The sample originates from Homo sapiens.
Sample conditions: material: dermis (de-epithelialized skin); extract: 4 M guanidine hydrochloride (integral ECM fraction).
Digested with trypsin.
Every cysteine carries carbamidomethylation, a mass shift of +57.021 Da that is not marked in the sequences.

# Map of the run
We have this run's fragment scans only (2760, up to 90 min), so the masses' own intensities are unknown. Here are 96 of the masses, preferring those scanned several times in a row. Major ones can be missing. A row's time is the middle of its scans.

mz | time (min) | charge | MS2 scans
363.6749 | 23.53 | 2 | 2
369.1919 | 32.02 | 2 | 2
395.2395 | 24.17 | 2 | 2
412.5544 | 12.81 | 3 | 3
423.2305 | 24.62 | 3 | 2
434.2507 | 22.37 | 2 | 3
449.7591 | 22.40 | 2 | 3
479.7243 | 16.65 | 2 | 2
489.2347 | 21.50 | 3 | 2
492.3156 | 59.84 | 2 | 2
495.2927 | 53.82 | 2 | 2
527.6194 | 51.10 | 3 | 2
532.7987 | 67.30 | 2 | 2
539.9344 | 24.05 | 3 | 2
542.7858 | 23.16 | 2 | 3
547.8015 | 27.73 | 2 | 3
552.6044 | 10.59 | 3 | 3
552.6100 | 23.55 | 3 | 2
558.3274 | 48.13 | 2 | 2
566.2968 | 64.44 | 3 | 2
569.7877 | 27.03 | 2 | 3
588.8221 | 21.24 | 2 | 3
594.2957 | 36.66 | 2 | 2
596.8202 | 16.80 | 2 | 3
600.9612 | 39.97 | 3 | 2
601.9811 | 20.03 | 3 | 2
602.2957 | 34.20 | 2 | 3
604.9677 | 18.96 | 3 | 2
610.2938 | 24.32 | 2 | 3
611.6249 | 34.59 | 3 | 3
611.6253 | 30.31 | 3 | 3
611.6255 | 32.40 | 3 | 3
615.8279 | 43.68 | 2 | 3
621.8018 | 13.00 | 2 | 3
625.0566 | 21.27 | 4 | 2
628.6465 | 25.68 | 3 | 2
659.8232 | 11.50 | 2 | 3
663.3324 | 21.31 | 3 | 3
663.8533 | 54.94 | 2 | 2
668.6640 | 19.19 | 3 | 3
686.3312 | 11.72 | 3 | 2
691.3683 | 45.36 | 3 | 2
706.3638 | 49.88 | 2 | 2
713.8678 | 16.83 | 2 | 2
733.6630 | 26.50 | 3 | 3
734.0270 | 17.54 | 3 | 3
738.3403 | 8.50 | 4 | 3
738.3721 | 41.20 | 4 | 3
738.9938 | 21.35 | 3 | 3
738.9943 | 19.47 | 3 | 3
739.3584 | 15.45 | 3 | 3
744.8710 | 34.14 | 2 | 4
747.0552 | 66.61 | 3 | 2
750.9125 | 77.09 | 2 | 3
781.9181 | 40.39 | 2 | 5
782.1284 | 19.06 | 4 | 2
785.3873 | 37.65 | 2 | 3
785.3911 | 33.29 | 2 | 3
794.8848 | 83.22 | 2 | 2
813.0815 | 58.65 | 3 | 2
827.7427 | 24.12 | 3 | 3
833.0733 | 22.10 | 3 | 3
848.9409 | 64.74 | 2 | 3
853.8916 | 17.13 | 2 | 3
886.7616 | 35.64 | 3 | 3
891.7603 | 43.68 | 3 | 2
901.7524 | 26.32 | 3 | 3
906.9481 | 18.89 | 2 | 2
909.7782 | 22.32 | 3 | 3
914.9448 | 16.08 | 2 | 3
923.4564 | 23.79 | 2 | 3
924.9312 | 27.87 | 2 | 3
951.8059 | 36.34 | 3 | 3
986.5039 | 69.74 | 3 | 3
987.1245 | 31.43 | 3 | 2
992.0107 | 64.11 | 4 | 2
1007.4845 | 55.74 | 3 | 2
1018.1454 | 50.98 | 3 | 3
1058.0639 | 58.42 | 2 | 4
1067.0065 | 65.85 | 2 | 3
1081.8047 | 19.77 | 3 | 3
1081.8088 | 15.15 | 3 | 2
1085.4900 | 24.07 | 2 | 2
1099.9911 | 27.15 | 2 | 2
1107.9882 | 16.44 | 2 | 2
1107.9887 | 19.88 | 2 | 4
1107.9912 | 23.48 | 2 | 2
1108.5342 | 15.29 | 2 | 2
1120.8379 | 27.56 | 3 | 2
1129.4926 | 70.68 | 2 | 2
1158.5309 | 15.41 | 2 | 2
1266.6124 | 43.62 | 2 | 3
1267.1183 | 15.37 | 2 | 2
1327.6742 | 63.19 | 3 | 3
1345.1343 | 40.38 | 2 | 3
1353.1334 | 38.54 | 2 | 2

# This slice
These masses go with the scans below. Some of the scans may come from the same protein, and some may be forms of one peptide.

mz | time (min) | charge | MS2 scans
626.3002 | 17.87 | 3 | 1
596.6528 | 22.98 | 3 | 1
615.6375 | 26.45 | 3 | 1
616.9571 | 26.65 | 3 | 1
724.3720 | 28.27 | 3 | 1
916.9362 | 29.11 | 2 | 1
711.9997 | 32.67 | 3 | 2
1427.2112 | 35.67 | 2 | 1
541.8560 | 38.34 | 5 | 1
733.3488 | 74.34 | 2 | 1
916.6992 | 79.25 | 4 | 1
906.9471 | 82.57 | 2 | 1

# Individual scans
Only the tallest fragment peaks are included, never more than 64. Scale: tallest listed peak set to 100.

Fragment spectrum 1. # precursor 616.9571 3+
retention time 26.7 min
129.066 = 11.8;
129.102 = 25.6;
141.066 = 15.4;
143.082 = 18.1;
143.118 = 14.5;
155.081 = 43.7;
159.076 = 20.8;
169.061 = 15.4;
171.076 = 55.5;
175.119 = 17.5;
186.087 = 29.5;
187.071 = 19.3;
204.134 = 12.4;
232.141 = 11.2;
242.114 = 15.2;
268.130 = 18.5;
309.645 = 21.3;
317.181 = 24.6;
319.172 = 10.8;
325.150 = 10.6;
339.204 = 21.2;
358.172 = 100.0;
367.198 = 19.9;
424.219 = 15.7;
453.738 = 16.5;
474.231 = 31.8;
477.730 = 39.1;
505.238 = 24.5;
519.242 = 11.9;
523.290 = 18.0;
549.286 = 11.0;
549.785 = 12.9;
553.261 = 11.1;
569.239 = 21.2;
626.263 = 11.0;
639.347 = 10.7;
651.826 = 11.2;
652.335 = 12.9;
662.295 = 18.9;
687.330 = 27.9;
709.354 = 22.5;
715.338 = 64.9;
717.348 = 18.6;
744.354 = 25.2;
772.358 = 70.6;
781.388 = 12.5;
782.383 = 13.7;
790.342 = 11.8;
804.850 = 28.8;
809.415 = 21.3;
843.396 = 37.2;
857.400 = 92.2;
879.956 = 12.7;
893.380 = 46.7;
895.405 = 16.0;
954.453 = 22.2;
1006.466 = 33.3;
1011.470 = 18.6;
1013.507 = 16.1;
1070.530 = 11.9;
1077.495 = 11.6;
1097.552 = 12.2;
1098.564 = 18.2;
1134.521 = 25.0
Assignments: 155.081 is b(2), 175.119 is y(1), 232.141 is y(2), 268.130 is b(3), 309.645 is y(6)++, 319.172 is y(3), 325.150 is b(4), 339.204 is int. LAGP, 358.172 is y(7)++, 505.238 is y(5), 569.239 is b(6), 626.263 is b(7), 715.338 is y(7), 772.358 is y(8), 843.396 is y(9), 893.380 is b(10), 1006.466 is b(11), 1013.507 is y(11), 1077.495 is b(12), 1134.521 is b(13)
Plausible peptides: {"GPP[+15.9949]GP[+15.9949]MGPP[+15.9949]GLAGPP[+15.9949]GESGR": "35%", "GPP[+15.9949]GPM[+15.9949]GPP[+15.9949]GLAGPP[+15.9949]GESGR": "25%"}
Protein: Collagen alpha-1(I) chain (COL1A1, P02452), if the peptide is right

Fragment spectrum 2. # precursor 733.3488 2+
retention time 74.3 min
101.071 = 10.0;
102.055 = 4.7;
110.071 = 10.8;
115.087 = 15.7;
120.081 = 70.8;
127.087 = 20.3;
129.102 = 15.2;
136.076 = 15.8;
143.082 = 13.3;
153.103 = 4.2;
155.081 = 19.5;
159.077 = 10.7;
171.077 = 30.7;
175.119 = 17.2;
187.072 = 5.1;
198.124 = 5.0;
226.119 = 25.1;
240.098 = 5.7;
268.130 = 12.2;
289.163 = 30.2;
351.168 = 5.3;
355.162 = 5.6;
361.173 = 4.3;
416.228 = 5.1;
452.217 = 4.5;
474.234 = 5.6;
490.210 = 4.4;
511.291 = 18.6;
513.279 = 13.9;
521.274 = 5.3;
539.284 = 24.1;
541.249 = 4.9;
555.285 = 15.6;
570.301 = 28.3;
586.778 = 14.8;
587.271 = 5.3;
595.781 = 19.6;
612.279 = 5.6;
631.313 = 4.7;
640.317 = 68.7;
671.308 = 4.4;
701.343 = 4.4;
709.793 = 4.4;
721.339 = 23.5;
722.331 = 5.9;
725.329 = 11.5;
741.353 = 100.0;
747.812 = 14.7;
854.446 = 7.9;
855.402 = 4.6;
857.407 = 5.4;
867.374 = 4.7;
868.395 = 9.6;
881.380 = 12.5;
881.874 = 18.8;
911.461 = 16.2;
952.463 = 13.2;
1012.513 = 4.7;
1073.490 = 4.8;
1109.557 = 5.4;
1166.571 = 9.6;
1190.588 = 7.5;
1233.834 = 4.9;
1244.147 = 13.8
Assignments: 102.055 is Imm-E, 159.077 is a(2), 175.119 is y(1), 187.072 is b(2), 268.130 is int. P[+15.9949]GP, 474.234 is y(4), 539.284 is int. P[+15.9949]GPTGL, 555.285 is y(11)++, 631.313 is y(13)-H2O++, 640.317 is y(13)++, 741.353 is y(7), 854.446 is y(8), 911.461 is y(9), 1012.513 is y(10), 1109.557 is y(11), 1166.571 is y(12)
Plausible peptides: {"GEP[+15.9949]GPTGLP[+15.9949]GPP[+15.9949]GER": "55%", "GEP[+15.9949]GPTGLPGP[+15.9949]P[+15.9949]GER": "20%"}
Protein: Collagen alpha-1(I) chain (COL1A1, P02452), if the peptide is right

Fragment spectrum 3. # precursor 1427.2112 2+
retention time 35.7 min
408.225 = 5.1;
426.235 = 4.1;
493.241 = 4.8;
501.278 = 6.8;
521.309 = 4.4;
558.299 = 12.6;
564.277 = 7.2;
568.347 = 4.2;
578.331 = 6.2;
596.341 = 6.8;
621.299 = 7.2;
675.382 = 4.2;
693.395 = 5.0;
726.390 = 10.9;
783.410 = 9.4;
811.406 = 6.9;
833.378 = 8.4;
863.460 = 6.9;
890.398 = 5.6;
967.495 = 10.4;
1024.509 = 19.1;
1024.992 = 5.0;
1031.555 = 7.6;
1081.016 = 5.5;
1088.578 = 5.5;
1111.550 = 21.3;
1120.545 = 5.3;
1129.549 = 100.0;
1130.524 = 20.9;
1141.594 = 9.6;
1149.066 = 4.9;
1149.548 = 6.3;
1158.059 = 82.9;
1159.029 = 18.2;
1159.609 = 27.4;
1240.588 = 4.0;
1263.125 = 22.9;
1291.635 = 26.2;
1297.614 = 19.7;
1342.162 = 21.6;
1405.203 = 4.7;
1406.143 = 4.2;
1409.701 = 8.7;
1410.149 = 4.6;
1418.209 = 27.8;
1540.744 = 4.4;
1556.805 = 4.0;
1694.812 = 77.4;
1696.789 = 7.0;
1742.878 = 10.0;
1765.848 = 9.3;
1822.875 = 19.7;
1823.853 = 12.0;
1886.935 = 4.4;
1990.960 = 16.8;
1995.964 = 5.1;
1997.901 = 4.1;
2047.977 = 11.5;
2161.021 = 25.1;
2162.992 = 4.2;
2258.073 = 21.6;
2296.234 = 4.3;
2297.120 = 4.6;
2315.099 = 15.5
Assignments: 408.225 is b(5)-H2O, 426.235 is b(5), 493.241 is int. PP[+15.9949]GPAG, 501.278 is y(5), 521.309 is b(6)-H2O, 558.299 is y(6), 568.347 is a(7), 578.331 is b(7)-H2O, 596.341 is b(7), 675.382 is b(8)-H2O, 693.395 is b(8), 726.390 is y(8), 783.410 is y(9), 863.460 is b(10), 967.495 is y(11), 1024.509 is y(12), 1031.555 is b(12), 1081.016 is y(25)++, 1088.578 is b(13), 1111.550 is y(13), 1120.545 is y(26)-H2O++, 1129.549 is y(26)++, 1141.594 is b(14)-H2O, 1149.548 is y(27)-NH3++, 1158.059 is y(27)++, 1159.609 is b(14), 1240.588 is y(14), 1263.125 is y(29)++, 1291.635 is y(30)++, 1297.614 is y(15), 1342.162 is y(31)++, 1418.209 is precursor-H2O++, 1540.744 is y(17), 1556.805 is b(18), 1694.812 is y(19), 1742.878 is b(20), 1765.848 is y(20), 1822.875 is y(21), 1886.935 is b(22), 1990.960 is y(23), 2047.977 is y(24), 2161.021 is y(25), 2258.073 is y(26), 2297.120 is y(27)-H2O, 2315.099 is y(27)
Plausible peptides: {"GLTGPIGPP[+15.9949]GPAGAPGDKGESGPSGPAGPTGAR": "90%"}
Protein: Collagen alpha-1(I) chain (COL1A1, P02452)

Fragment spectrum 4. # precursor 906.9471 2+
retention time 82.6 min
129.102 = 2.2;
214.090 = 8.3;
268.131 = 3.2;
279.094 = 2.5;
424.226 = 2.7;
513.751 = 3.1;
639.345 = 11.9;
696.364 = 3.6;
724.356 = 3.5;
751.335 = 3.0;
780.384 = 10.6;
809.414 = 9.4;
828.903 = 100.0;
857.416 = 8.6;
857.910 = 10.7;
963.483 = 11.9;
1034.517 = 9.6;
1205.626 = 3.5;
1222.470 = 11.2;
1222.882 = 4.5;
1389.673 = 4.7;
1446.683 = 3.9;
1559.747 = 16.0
Assignments: 129.102 is a(2), 268.131 is int. GPP[+15.9949], 424.226 is b(5), 639.345 is y(7), 696.364 is y(8), 780.384 is y(18)++, 809.414 is y(9), 828.903 is y(19)++, 857.416 is y(20)++, 857.910 is y(20)++ 13C, 963.483 is y(11), 1034.517 is y(12), 1389.673 is y(16), 1446.683 is y(17), 1559.747 is y(18)
Plausible peptides: {"VGPP[+15.9949]GPSGNAGPP[+15.9949]GPP[+15.9949]GPAGK": "65%"}
Protein: Collagen alpha-1(I) chain (COL1A1, P02452), if the peptide is right

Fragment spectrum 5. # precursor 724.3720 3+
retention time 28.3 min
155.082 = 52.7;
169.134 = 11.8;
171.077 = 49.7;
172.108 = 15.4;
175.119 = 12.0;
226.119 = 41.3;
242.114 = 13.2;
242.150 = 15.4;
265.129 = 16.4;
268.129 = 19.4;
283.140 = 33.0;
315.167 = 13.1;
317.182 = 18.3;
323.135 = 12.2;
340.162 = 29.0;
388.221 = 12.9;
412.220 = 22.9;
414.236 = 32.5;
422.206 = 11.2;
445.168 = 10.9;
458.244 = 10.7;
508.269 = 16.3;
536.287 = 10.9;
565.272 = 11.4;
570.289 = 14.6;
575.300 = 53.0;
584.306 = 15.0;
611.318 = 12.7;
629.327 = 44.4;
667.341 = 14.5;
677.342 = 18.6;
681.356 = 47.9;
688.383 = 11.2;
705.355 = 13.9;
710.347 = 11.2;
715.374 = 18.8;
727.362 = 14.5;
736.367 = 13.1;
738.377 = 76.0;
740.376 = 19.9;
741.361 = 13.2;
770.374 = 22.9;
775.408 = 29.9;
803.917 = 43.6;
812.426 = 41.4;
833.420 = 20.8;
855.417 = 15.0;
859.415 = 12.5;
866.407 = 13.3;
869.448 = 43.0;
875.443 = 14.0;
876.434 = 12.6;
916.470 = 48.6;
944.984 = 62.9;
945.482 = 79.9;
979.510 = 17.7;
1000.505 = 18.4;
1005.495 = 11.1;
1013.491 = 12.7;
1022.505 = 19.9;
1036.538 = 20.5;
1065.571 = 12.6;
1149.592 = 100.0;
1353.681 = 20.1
Assignments: 155.082 is b(2), 171.077 is int. P[+15.9949]G, 226.119 is int. PQ, 242.150 is int. P[+15.9949]K, 265.129 is b(3)-H2O, 268.129 is int. GPP[+15.9949], 283.140 is b(3), 317.182 is y(3), 323.135 is b(4)-NH3, 340.162 is b(4), 412.220 is int. P[+15.9949]GP[+15.9949]K, 414.236 is y(4), 536.287 is int. PQGPVG, 565.272 is b(6), 575.300 is y(12)++, 584.306 is y(6), 677.342 is y(14)++, 681.356 is y(7), 738.377 is y(8), 775.408 is y(16)++, 803.917 is y(17)++, 875.443 is b(10), 916.470 is y(19)++, 944.984 is y(20)++, 945.482 is y(20)++ 13C, 1000.505 is y(21)-NH3++, 1022.505 is b(11), 1036.538 is y(11), 1149.592 is y(12), 1353.681 is y(14)
Plausible peptides: {"GPQGPQGPVGFP[+15.9949]GP[+15.9949]KGPP[+15.9949]GPP[+15.9949]GK": "40%"}
Protein: Collagen alpha-1(XI) chain (COL11A1, P12107), if the peptide is right

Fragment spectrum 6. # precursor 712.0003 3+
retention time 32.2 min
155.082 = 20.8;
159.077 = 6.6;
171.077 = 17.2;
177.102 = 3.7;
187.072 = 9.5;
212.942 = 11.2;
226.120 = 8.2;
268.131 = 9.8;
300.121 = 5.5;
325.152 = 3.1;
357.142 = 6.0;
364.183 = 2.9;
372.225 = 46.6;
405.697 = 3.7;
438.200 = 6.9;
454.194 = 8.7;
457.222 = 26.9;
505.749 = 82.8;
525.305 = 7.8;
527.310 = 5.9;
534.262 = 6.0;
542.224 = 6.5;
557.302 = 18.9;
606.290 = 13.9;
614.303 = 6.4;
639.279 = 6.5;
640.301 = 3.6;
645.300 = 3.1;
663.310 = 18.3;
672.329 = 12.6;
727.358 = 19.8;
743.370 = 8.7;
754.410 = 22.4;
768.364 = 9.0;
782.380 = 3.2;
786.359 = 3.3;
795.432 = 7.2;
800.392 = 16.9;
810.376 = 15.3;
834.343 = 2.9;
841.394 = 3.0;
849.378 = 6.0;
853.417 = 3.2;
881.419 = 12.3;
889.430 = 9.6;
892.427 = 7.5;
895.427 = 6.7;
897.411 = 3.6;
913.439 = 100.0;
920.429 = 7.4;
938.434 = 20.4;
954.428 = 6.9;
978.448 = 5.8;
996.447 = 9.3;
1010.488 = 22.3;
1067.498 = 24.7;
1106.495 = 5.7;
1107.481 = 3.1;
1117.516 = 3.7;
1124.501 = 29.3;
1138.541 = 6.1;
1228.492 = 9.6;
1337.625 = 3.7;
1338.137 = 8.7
Assignments: 155.082 is int. GP, 159.077 is a(2), 171.077 is int. P[+15.9949]G, 187.072 is b(2), 226.120 is int. QP, 268.131 is int. P[+15.9949]GP, 300.121 is b(3), 325.152 is int. GPP[+15.9949]G, 357.142 is b(4), 372.225 is y(4), 438.200 is int. P[+15.9949]GPP[+15.9949]G, 454.194 is b(5), 457.222 is y(10)++, 505.749 is y(11)++, 534.262 is y(12)++, 542.224 is int. P[+15.9949]GADGQ, 557.302 is y(6), 663.310 is y(15)-NH3++, 672.329 is y(7), 743.370 is y(8), 782.380 is y(9)-H2O, 800.392 is y(9), 849.378 is b(10), 889.430 is y(20)++, 895.427 is y(10)-H2O, 913.439 is y(10), 978.448 is b(11)-H2O, 996.447 is b(11), 1010.488 is y(11), 1067.498 is precursor++, 1106.495 is b(13)-H2O, 1124.501 is b(13), 1138.541 is y(13)
Plausible peptides: {"GEP[+15.9949]GPP[+15.9949]GPAGFAGPP[+15.9949]GADGQPGAK": "70%"}
Protein: Collagen alpha-1(I) chain (COL1A1, P02452), if the peptide is right

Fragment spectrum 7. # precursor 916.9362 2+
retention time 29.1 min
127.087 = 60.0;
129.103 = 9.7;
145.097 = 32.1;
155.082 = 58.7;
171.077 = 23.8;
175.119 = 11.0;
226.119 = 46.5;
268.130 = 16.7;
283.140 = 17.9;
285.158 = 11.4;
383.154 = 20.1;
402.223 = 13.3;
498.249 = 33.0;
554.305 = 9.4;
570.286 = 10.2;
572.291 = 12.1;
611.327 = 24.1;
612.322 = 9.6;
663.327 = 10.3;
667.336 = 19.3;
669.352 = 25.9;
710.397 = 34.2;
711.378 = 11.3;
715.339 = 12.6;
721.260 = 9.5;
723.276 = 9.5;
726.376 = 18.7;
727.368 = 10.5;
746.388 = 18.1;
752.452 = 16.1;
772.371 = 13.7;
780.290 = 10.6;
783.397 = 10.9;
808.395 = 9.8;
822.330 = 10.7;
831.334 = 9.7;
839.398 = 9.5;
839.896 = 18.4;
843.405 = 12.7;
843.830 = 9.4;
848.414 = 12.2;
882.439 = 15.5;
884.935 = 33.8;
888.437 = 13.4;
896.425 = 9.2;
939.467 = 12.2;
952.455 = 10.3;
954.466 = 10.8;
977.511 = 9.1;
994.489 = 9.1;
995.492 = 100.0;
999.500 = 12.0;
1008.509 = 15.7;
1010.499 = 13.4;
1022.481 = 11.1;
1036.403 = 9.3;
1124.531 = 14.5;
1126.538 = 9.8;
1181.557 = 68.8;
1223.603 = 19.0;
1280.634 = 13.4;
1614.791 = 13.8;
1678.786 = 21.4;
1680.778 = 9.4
Assignments: 127.087 is a(2), 155.082 is b(2), 175.119 is y(1), 226.119 is int. AGP, 268.130 is b(3), 498.249 is y(11)-H2O++, 715.339 is y(7), 772.371 is y(8), 839.896 is y(18)++, 843.405 is y(9), 888.437 is y(19)++, 939.467 is y(10)-NH3, 995.492 is y(11)-H2O, 1126.538 is y(12), 1223.603 is y(13), 1280.634 is y(14), 1678.786 is y(18)
Plausible peptides: {"GPP[+15.9949]GPMGPP[+15.9949]GLAGPP[+15.9949]GESGR": "35%"}
Protein: Collagen alpha-1(I) chain (COL1A1, P02452), if the peptide is right

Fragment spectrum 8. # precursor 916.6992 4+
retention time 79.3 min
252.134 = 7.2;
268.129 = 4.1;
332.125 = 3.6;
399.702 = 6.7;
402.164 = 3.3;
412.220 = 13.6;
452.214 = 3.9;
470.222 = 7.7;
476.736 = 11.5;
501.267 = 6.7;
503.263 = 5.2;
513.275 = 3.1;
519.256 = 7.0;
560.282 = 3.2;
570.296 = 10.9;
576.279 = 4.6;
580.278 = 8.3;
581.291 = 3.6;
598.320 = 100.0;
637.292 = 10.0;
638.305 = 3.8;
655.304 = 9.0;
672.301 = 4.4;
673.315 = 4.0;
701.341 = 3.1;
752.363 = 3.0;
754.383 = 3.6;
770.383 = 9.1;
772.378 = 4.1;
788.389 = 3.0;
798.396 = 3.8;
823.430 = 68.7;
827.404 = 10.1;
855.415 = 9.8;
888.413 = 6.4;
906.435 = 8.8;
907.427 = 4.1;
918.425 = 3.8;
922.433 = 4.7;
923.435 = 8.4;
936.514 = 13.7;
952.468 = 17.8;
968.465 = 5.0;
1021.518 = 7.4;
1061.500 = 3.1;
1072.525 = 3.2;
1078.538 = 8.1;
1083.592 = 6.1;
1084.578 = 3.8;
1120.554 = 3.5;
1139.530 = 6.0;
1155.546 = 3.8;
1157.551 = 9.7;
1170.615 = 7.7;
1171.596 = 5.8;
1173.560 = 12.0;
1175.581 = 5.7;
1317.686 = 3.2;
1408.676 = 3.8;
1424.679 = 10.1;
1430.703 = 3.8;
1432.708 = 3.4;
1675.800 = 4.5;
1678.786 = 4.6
Assignments: 252.134 is int. GPP, 268.129 is int. GPP[+15.9949], 402.164 is b(5), 412.220 is y(7)++, 452.214 is int. PPQE, 501.267 is y(4), 503.263 is int. PPGPPG, 519.256 is int. PPGPP[+15.9949]G, 580.278 is b(7)-H2O, 581.291 is y(5)-NH3, 598.320 is y(5), 637.292 is b(8)-H2O, 655.304 is b(8), 752.363 is b(9), 823.430 is y(7), 888.413 is b(11)-H2O, 906.435 is b(11), 936.514 is y(8), 1083.592 is y(9), 1120.554 is y(21)++, 1155.546 is b(14)-H2O, 1170.615 is y(10), 1173.560 is b(14), 1317.686 is y(11), 1424.679 is b(17), 1432.708 is y(12), 1675.800 is b(20)
Plausible peptides: {"TGDAGPVGPPGPP[+15.9949]GPPGPPGPPSAGFDFSFLPQPPQEK": "30%"}
Protein: Collagen alpha-1(I) chain (COL1A1, P02452), if the peptide is right

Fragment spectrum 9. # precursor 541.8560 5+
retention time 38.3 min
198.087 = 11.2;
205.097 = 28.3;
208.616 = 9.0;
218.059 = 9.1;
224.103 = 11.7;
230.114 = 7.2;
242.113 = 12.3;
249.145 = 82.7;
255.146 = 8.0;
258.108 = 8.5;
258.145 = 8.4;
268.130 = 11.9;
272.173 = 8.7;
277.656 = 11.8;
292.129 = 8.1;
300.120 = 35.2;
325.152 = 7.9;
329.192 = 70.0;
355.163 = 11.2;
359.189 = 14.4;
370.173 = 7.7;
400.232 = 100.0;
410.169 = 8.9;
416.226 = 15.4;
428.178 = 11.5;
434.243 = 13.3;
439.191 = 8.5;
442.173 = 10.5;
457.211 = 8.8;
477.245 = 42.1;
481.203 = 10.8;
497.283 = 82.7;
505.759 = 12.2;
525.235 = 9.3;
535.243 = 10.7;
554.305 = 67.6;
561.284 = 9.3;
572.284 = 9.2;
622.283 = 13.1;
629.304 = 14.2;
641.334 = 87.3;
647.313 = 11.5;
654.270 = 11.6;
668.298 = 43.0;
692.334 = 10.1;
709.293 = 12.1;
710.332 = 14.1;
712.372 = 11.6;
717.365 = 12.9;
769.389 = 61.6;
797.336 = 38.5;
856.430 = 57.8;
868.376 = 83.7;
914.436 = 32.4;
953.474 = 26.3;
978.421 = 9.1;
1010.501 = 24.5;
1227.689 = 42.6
Assignments: 205.097 is b(2), 224.103 is int. GPS-H2O, 230.114 is int. EQ-CO, 242.113 is int. GPS, 249.145 is y(5)++, 255.146 is y(2)-NH3, 258.108 is int. EQ, 258.145 is int. SGL, 268.130 is int. GPP[+15.9949], 272.173 is y(2), 277.656 is y(6)++, 292.129 is b(3), 300.120 is int. P[+15.9949]GE, 325.152 is int. GPP[+15.9949]G, 329.192 is y(3), 355.163 is int. PP[+15.9949]GS, 370.173 is int. QGPS, 400.232 is y(4), 428.178 is int. P[+15.9949]GEQ, 477.245 is y(11)++, 497.283 is y(5), 505.759 is y(12)++, 554.305 is y(6), 572.284 is b(6)-H2O, 629.304 is b(7)-H2O, 641.334 is y(7), 647.313 is b(7), 710.332 is y(16)-H2O++, 712.372 is y(8), 769.389 is y(9), 856.430 is y(10), 914.436 is b(10), 953.474 is y(11), 1010.501 is y(12)
Plausible peptides: {"GFSGLQGPP[+15.9949]GPP[+15.9949]GSP[+15.9949]GEQGPSGASGPAGPR": "60%"}
Protein: Collagen alpha-1(I) chain (COL1A1, P02452), if the peptide is right

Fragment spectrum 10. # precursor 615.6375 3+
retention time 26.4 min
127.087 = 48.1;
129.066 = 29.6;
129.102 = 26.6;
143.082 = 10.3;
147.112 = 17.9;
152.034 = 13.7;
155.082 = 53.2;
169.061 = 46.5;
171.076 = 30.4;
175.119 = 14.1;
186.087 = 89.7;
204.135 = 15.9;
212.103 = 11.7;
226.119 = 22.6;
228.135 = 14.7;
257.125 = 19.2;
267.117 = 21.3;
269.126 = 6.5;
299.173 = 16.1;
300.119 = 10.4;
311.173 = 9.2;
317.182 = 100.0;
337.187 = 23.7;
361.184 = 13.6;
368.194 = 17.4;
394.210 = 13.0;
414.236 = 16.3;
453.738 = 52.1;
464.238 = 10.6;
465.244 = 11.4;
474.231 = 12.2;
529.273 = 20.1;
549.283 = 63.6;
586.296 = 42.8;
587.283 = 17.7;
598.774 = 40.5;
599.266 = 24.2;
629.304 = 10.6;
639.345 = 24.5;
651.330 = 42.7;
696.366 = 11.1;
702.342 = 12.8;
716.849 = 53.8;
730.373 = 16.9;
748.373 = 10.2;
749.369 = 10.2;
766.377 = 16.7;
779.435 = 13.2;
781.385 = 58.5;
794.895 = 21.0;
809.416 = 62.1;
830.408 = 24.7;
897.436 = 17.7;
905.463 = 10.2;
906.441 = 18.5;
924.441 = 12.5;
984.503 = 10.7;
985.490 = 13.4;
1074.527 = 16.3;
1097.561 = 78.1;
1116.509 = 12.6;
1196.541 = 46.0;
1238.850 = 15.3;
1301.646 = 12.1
Assignments: 129.102 is y(1)-H2O, 147.112 is y(1), 169.061 is b(2)-NH3, 186.087 is b(2), 204.135 is y(2), 228.135 is int. AGV, 257.125 is b(3), 299.173 is y(3)-H2O, 300.119 is int. GEP[+15.9949], 317.182 is y(3), 549.283 is y(12)++, 651.330 is y(14)++, 702.342 is y(8), 716.849 is y(15)++, 766.377 is y(16)++, 794.895 is y(17)++, 830.408 is y(18)++, 984.503 is y(11), 1097.561 is y(12), 1301.646 is y(14)
Plausible peptides: {"GQAGVMGFP[+15.9949]GPKGAAGEP[+15.9949]GK": "85%"}
Protein: Collagen alpha-1(I) chain (COL1A1, P02452)

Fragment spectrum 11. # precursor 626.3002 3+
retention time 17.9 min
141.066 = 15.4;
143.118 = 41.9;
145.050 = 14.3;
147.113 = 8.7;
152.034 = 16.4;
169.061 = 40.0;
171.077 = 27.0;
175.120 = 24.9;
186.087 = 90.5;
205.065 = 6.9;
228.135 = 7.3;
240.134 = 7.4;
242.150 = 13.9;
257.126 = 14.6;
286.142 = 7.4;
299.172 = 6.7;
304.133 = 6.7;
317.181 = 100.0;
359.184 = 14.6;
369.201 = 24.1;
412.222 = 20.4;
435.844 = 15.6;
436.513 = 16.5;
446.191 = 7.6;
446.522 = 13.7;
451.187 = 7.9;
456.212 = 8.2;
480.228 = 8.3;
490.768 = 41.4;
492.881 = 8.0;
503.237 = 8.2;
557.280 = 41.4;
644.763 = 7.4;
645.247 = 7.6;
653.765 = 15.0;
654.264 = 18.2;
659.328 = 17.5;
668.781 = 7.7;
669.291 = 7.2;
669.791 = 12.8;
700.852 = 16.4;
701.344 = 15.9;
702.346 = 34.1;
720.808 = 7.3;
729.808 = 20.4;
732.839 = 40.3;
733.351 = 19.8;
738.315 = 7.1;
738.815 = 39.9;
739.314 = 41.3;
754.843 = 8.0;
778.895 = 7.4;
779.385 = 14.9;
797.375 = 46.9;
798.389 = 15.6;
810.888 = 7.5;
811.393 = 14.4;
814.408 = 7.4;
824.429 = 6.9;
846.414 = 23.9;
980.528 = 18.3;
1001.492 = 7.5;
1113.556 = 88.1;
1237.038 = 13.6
Assignments: 147.113 is y(1), 169.061 is b(2)-NH3, 186.087 is b(2), 228.135 is int. AGV, 257.126 is b(3), 299.172 is y(3)-H2O, 304.133 is int. GVM[+15.9949], 317.181 is y(3), 412.222 is int. P[+15.9949]GP[+15.9949]K, 503.237 is y(5), 557.280 is y(12)++, 659.328 is y(14)++, 702.346 is y(8), 732.839 is y(15)++, 810.888 is y(17)++, 811.393 is y(17)++ 13C, 814.408 is y(18)-CH4SO++, 846.414 is y(18)++, 1113.556 is y(12)
Plausible peptides: {"GQAGVM[+15.9949]GFP[+15.9949]GP[+15.9949]KGAAGEP[+15.9949]GK": "40%"}
Protein: Collagen alpha-1(I) chain (COL1A1, P02452), if the peptide is right

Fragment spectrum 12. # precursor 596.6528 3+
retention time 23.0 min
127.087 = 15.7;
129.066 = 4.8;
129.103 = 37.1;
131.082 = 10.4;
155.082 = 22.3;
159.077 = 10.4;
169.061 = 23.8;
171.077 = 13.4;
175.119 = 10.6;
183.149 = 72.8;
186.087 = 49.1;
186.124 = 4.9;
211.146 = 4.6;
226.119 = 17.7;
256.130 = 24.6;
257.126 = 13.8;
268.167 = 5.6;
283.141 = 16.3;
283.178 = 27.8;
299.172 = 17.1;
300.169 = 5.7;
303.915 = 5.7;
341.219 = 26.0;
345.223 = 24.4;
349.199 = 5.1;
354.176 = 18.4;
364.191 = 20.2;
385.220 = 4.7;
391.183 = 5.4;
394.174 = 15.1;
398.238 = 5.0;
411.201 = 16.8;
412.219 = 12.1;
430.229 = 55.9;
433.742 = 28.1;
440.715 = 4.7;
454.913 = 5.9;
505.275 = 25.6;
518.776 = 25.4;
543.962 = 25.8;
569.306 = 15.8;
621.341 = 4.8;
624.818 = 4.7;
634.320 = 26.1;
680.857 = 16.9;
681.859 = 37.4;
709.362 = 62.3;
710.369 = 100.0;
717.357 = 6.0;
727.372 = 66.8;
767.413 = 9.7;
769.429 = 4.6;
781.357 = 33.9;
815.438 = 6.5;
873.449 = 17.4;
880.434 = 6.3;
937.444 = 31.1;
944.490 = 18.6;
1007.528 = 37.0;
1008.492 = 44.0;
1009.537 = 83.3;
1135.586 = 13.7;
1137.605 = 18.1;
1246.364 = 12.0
Assignments: 131.082 is a(2), 159.077 is b(2), 175.119 is y(1), 226.119 is int. GAP, 256.130 is b(3), 257.126 is int. QGA, 268.167 is int. GPI, 283.141 is int. GPQ, 283.178 is int. PGK, 299.172 is int. GKP[+15.9949], 345.223 is y(3), 354.176 is int. PQGA, 364.191 is y(7)++, 505.275 is y(10)++, 543.962 is y(17)+++, 569.306 is y(12)++, 624.818 is y(13)-NH3++, 634.320 is b(7)-NH3, 681.859 is y(14)++, 709.362 is y(7)-H2O, 710.369 is y(15)++, 727.372 is y(7), 815.438 is y(17)++, 1009.537 is y(10), 1137.605 is y(12)
Plausible peptides: {"TGPIGPQGAPGKP[+15.9949]GPDGLR": "65%"}
Protein: Collagen alpha-1(V) chain (COL5A1, P20908), if the peptide is right

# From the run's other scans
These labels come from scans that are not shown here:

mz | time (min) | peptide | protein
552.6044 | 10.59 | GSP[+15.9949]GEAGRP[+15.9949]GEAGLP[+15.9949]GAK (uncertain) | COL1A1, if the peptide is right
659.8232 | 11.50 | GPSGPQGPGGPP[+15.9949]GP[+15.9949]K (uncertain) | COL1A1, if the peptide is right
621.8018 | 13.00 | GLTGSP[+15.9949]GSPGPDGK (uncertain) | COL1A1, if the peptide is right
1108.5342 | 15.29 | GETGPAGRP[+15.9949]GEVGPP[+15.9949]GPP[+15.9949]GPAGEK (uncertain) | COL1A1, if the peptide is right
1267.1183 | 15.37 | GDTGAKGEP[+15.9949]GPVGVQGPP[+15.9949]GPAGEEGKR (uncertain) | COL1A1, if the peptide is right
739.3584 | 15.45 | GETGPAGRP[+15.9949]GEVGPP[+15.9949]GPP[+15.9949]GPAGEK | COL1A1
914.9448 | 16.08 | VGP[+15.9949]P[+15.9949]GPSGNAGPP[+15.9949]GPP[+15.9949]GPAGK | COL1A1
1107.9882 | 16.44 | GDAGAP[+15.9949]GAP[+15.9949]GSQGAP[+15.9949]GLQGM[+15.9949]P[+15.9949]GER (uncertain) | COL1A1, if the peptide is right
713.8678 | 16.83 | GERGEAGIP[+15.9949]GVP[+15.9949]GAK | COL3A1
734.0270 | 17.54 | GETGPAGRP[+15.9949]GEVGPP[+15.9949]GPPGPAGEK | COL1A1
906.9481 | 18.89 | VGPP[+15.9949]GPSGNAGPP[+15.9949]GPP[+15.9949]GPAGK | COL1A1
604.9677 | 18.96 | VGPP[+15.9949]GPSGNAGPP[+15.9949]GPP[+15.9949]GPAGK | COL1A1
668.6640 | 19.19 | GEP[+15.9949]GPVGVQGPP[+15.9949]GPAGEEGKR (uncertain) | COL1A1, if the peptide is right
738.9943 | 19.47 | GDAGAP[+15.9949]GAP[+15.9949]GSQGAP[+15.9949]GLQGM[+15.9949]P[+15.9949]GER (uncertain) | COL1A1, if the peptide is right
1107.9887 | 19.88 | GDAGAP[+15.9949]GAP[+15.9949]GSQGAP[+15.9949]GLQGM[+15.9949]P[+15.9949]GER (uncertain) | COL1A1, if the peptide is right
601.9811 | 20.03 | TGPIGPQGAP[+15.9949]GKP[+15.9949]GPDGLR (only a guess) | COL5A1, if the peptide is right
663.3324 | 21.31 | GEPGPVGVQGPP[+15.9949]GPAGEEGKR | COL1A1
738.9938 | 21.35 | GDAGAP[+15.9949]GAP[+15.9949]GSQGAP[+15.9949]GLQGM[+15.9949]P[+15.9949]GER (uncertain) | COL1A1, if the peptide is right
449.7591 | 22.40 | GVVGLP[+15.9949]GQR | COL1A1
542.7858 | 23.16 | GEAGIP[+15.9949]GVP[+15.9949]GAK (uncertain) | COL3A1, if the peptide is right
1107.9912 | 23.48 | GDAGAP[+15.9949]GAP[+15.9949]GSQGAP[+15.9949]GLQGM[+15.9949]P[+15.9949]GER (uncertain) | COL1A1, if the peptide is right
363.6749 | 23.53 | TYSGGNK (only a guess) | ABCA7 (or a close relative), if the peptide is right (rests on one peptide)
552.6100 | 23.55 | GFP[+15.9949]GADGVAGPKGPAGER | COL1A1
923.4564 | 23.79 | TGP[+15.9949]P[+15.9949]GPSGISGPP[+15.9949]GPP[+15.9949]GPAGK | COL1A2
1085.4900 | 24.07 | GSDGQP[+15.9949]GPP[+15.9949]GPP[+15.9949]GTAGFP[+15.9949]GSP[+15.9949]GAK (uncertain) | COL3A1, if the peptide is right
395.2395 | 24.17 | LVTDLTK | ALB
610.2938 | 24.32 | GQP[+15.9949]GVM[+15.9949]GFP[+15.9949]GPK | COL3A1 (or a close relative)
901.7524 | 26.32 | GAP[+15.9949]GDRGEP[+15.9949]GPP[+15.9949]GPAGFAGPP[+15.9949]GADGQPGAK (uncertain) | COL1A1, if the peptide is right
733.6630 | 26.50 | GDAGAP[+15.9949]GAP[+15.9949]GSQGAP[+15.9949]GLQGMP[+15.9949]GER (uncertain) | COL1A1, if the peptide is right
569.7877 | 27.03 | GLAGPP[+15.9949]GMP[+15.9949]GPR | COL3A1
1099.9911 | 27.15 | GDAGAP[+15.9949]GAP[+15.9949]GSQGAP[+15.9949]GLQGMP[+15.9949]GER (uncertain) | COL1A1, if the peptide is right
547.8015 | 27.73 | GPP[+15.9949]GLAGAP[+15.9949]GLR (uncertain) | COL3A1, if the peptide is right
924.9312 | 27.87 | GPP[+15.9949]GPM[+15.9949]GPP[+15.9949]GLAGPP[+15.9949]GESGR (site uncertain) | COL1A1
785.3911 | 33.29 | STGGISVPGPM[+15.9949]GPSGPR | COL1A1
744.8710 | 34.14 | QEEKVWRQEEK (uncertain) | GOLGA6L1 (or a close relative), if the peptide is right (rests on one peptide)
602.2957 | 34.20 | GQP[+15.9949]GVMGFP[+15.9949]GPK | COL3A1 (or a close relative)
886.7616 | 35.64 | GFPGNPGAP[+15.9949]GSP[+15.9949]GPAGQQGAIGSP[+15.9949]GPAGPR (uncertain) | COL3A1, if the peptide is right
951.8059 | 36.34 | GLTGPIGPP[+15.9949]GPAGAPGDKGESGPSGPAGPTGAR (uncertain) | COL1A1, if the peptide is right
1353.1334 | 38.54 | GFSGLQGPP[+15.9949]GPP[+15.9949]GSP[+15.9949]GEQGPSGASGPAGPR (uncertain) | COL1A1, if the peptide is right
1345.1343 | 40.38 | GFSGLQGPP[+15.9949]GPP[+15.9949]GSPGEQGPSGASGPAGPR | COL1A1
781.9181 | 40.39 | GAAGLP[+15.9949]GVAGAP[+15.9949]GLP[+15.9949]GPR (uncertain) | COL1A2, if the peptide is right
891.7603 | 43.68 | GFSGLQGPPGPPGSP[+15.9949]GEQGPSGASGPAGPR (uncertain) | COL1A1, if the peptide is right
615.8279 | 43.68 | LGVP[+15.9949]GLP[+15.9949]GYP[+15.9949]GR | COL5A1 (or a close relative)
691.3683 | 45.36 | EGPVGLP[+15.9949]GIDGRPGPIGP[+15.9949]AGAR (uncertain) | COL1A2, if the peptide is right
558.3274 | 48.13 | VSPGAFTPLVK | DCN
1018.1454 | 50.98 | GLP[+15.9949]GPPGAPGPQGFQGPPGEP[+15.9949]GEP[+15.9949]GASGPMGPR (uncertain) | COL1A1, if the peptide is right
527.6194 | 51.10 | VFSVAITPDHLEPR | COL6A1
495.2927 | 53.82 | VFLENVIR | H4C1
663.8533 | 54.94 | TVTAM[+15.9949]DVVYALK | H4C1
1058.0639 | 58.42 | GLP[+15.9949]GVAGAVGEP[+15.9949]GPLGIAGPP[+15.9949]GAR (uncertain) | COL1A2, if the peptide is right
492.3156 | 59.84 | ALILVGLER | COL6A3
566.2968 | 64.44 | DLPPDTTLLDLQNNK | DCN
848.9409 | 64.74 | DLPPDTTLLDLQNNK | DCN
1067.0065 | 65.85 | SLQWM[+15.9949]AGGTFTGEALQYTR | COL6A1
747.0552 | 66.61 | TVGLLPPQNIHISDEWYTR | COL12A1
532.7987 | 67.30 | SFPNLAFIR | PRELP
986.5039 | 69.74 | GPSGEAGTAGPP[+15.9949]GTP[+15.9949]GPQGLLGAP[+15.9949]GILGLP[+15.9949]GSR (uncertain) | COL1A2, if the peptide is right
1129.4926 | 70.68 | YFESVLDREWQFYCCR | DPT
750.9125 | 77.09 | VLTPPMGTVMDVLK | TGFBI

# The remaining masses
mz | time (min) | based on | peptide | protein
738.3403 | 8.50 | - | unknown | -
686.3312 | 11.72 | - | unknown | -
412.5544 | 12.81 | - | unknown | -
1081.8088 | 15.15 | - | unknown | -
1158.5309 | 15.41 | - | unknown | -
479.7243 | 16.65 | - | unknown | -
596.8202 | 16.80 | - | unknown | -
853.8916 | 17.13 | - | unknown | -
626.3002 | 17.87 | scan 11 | GQAGVM[+15.9949]GFP[+15.9949]GP[+15.9949]KGAAGEP[+15.9949]GK (only a guess) | COL1A1, if the peptide is right
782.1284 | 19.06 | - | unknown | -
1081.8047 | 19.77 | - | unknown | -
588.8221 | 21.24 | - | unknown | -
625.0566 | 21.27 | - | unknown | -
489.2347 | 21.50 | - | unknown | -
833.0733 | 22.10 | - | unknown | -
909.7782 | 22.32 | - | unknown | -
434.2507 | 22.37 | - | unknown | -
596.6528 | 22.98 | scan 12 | TGPIGPQGAPGKP[+15.9949]GPDGLR (uncertain) | COL5A1, if the peptide is right
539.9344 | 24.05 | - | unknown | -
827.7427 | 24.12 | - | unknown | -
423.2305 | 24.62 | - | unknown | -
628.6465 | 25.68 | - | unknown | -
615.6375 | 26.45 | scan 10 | GQAGVMGFP[+15.9949]GPKGAAGEP[+15.9949]GK | COL1A1
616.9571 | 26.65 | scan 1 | GPP[+15.9949]GP[+15.9949]MGPP[+15.9949]GLAGPP[+15.9949]GESGR (only a guess) | COL1A1, if the peptide is right
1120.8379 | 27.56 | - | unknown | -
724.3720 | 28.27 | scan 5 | GPQGPQGPVGFP[+15.9949]GP[+15.9949]KGPP[+15.9949]GPP[+15.9949]GK (only a guess) | COL11A1, if the peptide is right
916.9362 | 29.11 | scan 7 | GPP[+15.9949]GPMGPP[+15.9949]GLAGPP[+15.9949]GESGR (only a guess) | COL1A1, if the peptide is right
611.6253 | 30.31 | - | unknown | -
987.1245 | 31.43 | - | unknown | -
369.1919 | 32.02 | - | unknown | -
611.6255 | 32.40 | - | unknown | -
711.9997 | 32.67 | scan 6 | GEP[+15.9949]GPP[+15.9949]GPAGFAGPP[+15.9949]GADGQPGAK (uncertain) | COL1A1, if the peptide is right
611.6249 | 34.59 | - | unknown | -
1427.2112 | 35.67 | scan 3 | GLTGPIGPP[+15.9949]GPAGAPGDKGESGPSGPAGPTGAR | COL1A1
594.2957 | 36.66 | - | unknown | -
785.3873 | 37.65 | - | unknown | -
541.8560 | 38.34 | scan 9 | GFSGLQGPP[+15.9949]GPP[+15.9949]GSP[+15.9949]GEQGPSGASGPAGPR (uncertain) | COL1A1, if the peptide is right
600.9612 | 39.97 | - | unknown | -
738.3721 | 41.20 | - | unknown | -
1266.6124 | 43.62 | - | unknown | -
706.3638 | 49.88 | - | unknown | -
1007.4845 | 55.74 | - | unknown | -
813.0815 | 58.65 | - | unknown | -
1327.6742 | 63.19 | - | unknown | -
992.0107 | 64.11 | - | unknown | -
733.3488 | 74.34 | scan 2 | GEP[+15.9949]GPTGLP[+15.9949]GPP[+15.9949]GER (uncertain) | COL1A1, if the peptide is right
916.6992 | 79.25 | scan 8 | TGDAGPVGPPGPP[+15.9949]GPPGPPGPPSAGFDFSFLPQPPQEK (only a guess) | COL1A1, if the peptide is right
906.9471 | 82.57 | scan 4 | VGPP[+15.9949]GPSGNAGPP[+15.9949]GPP[+15.9949]GPAGK (uncertain) | COL1A1, if the peptide is right
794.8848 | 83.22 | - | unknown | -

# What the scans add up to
- Scans 3 and 10: 2 peptides of Collagen alpha-1(I) chain (COL1A1, P02452). These scans cover residues 575-594 and 764-796 of its 1464 residues. Scans 1, 2, 4, 6, 7, 8, 9 and 11 may belong here too.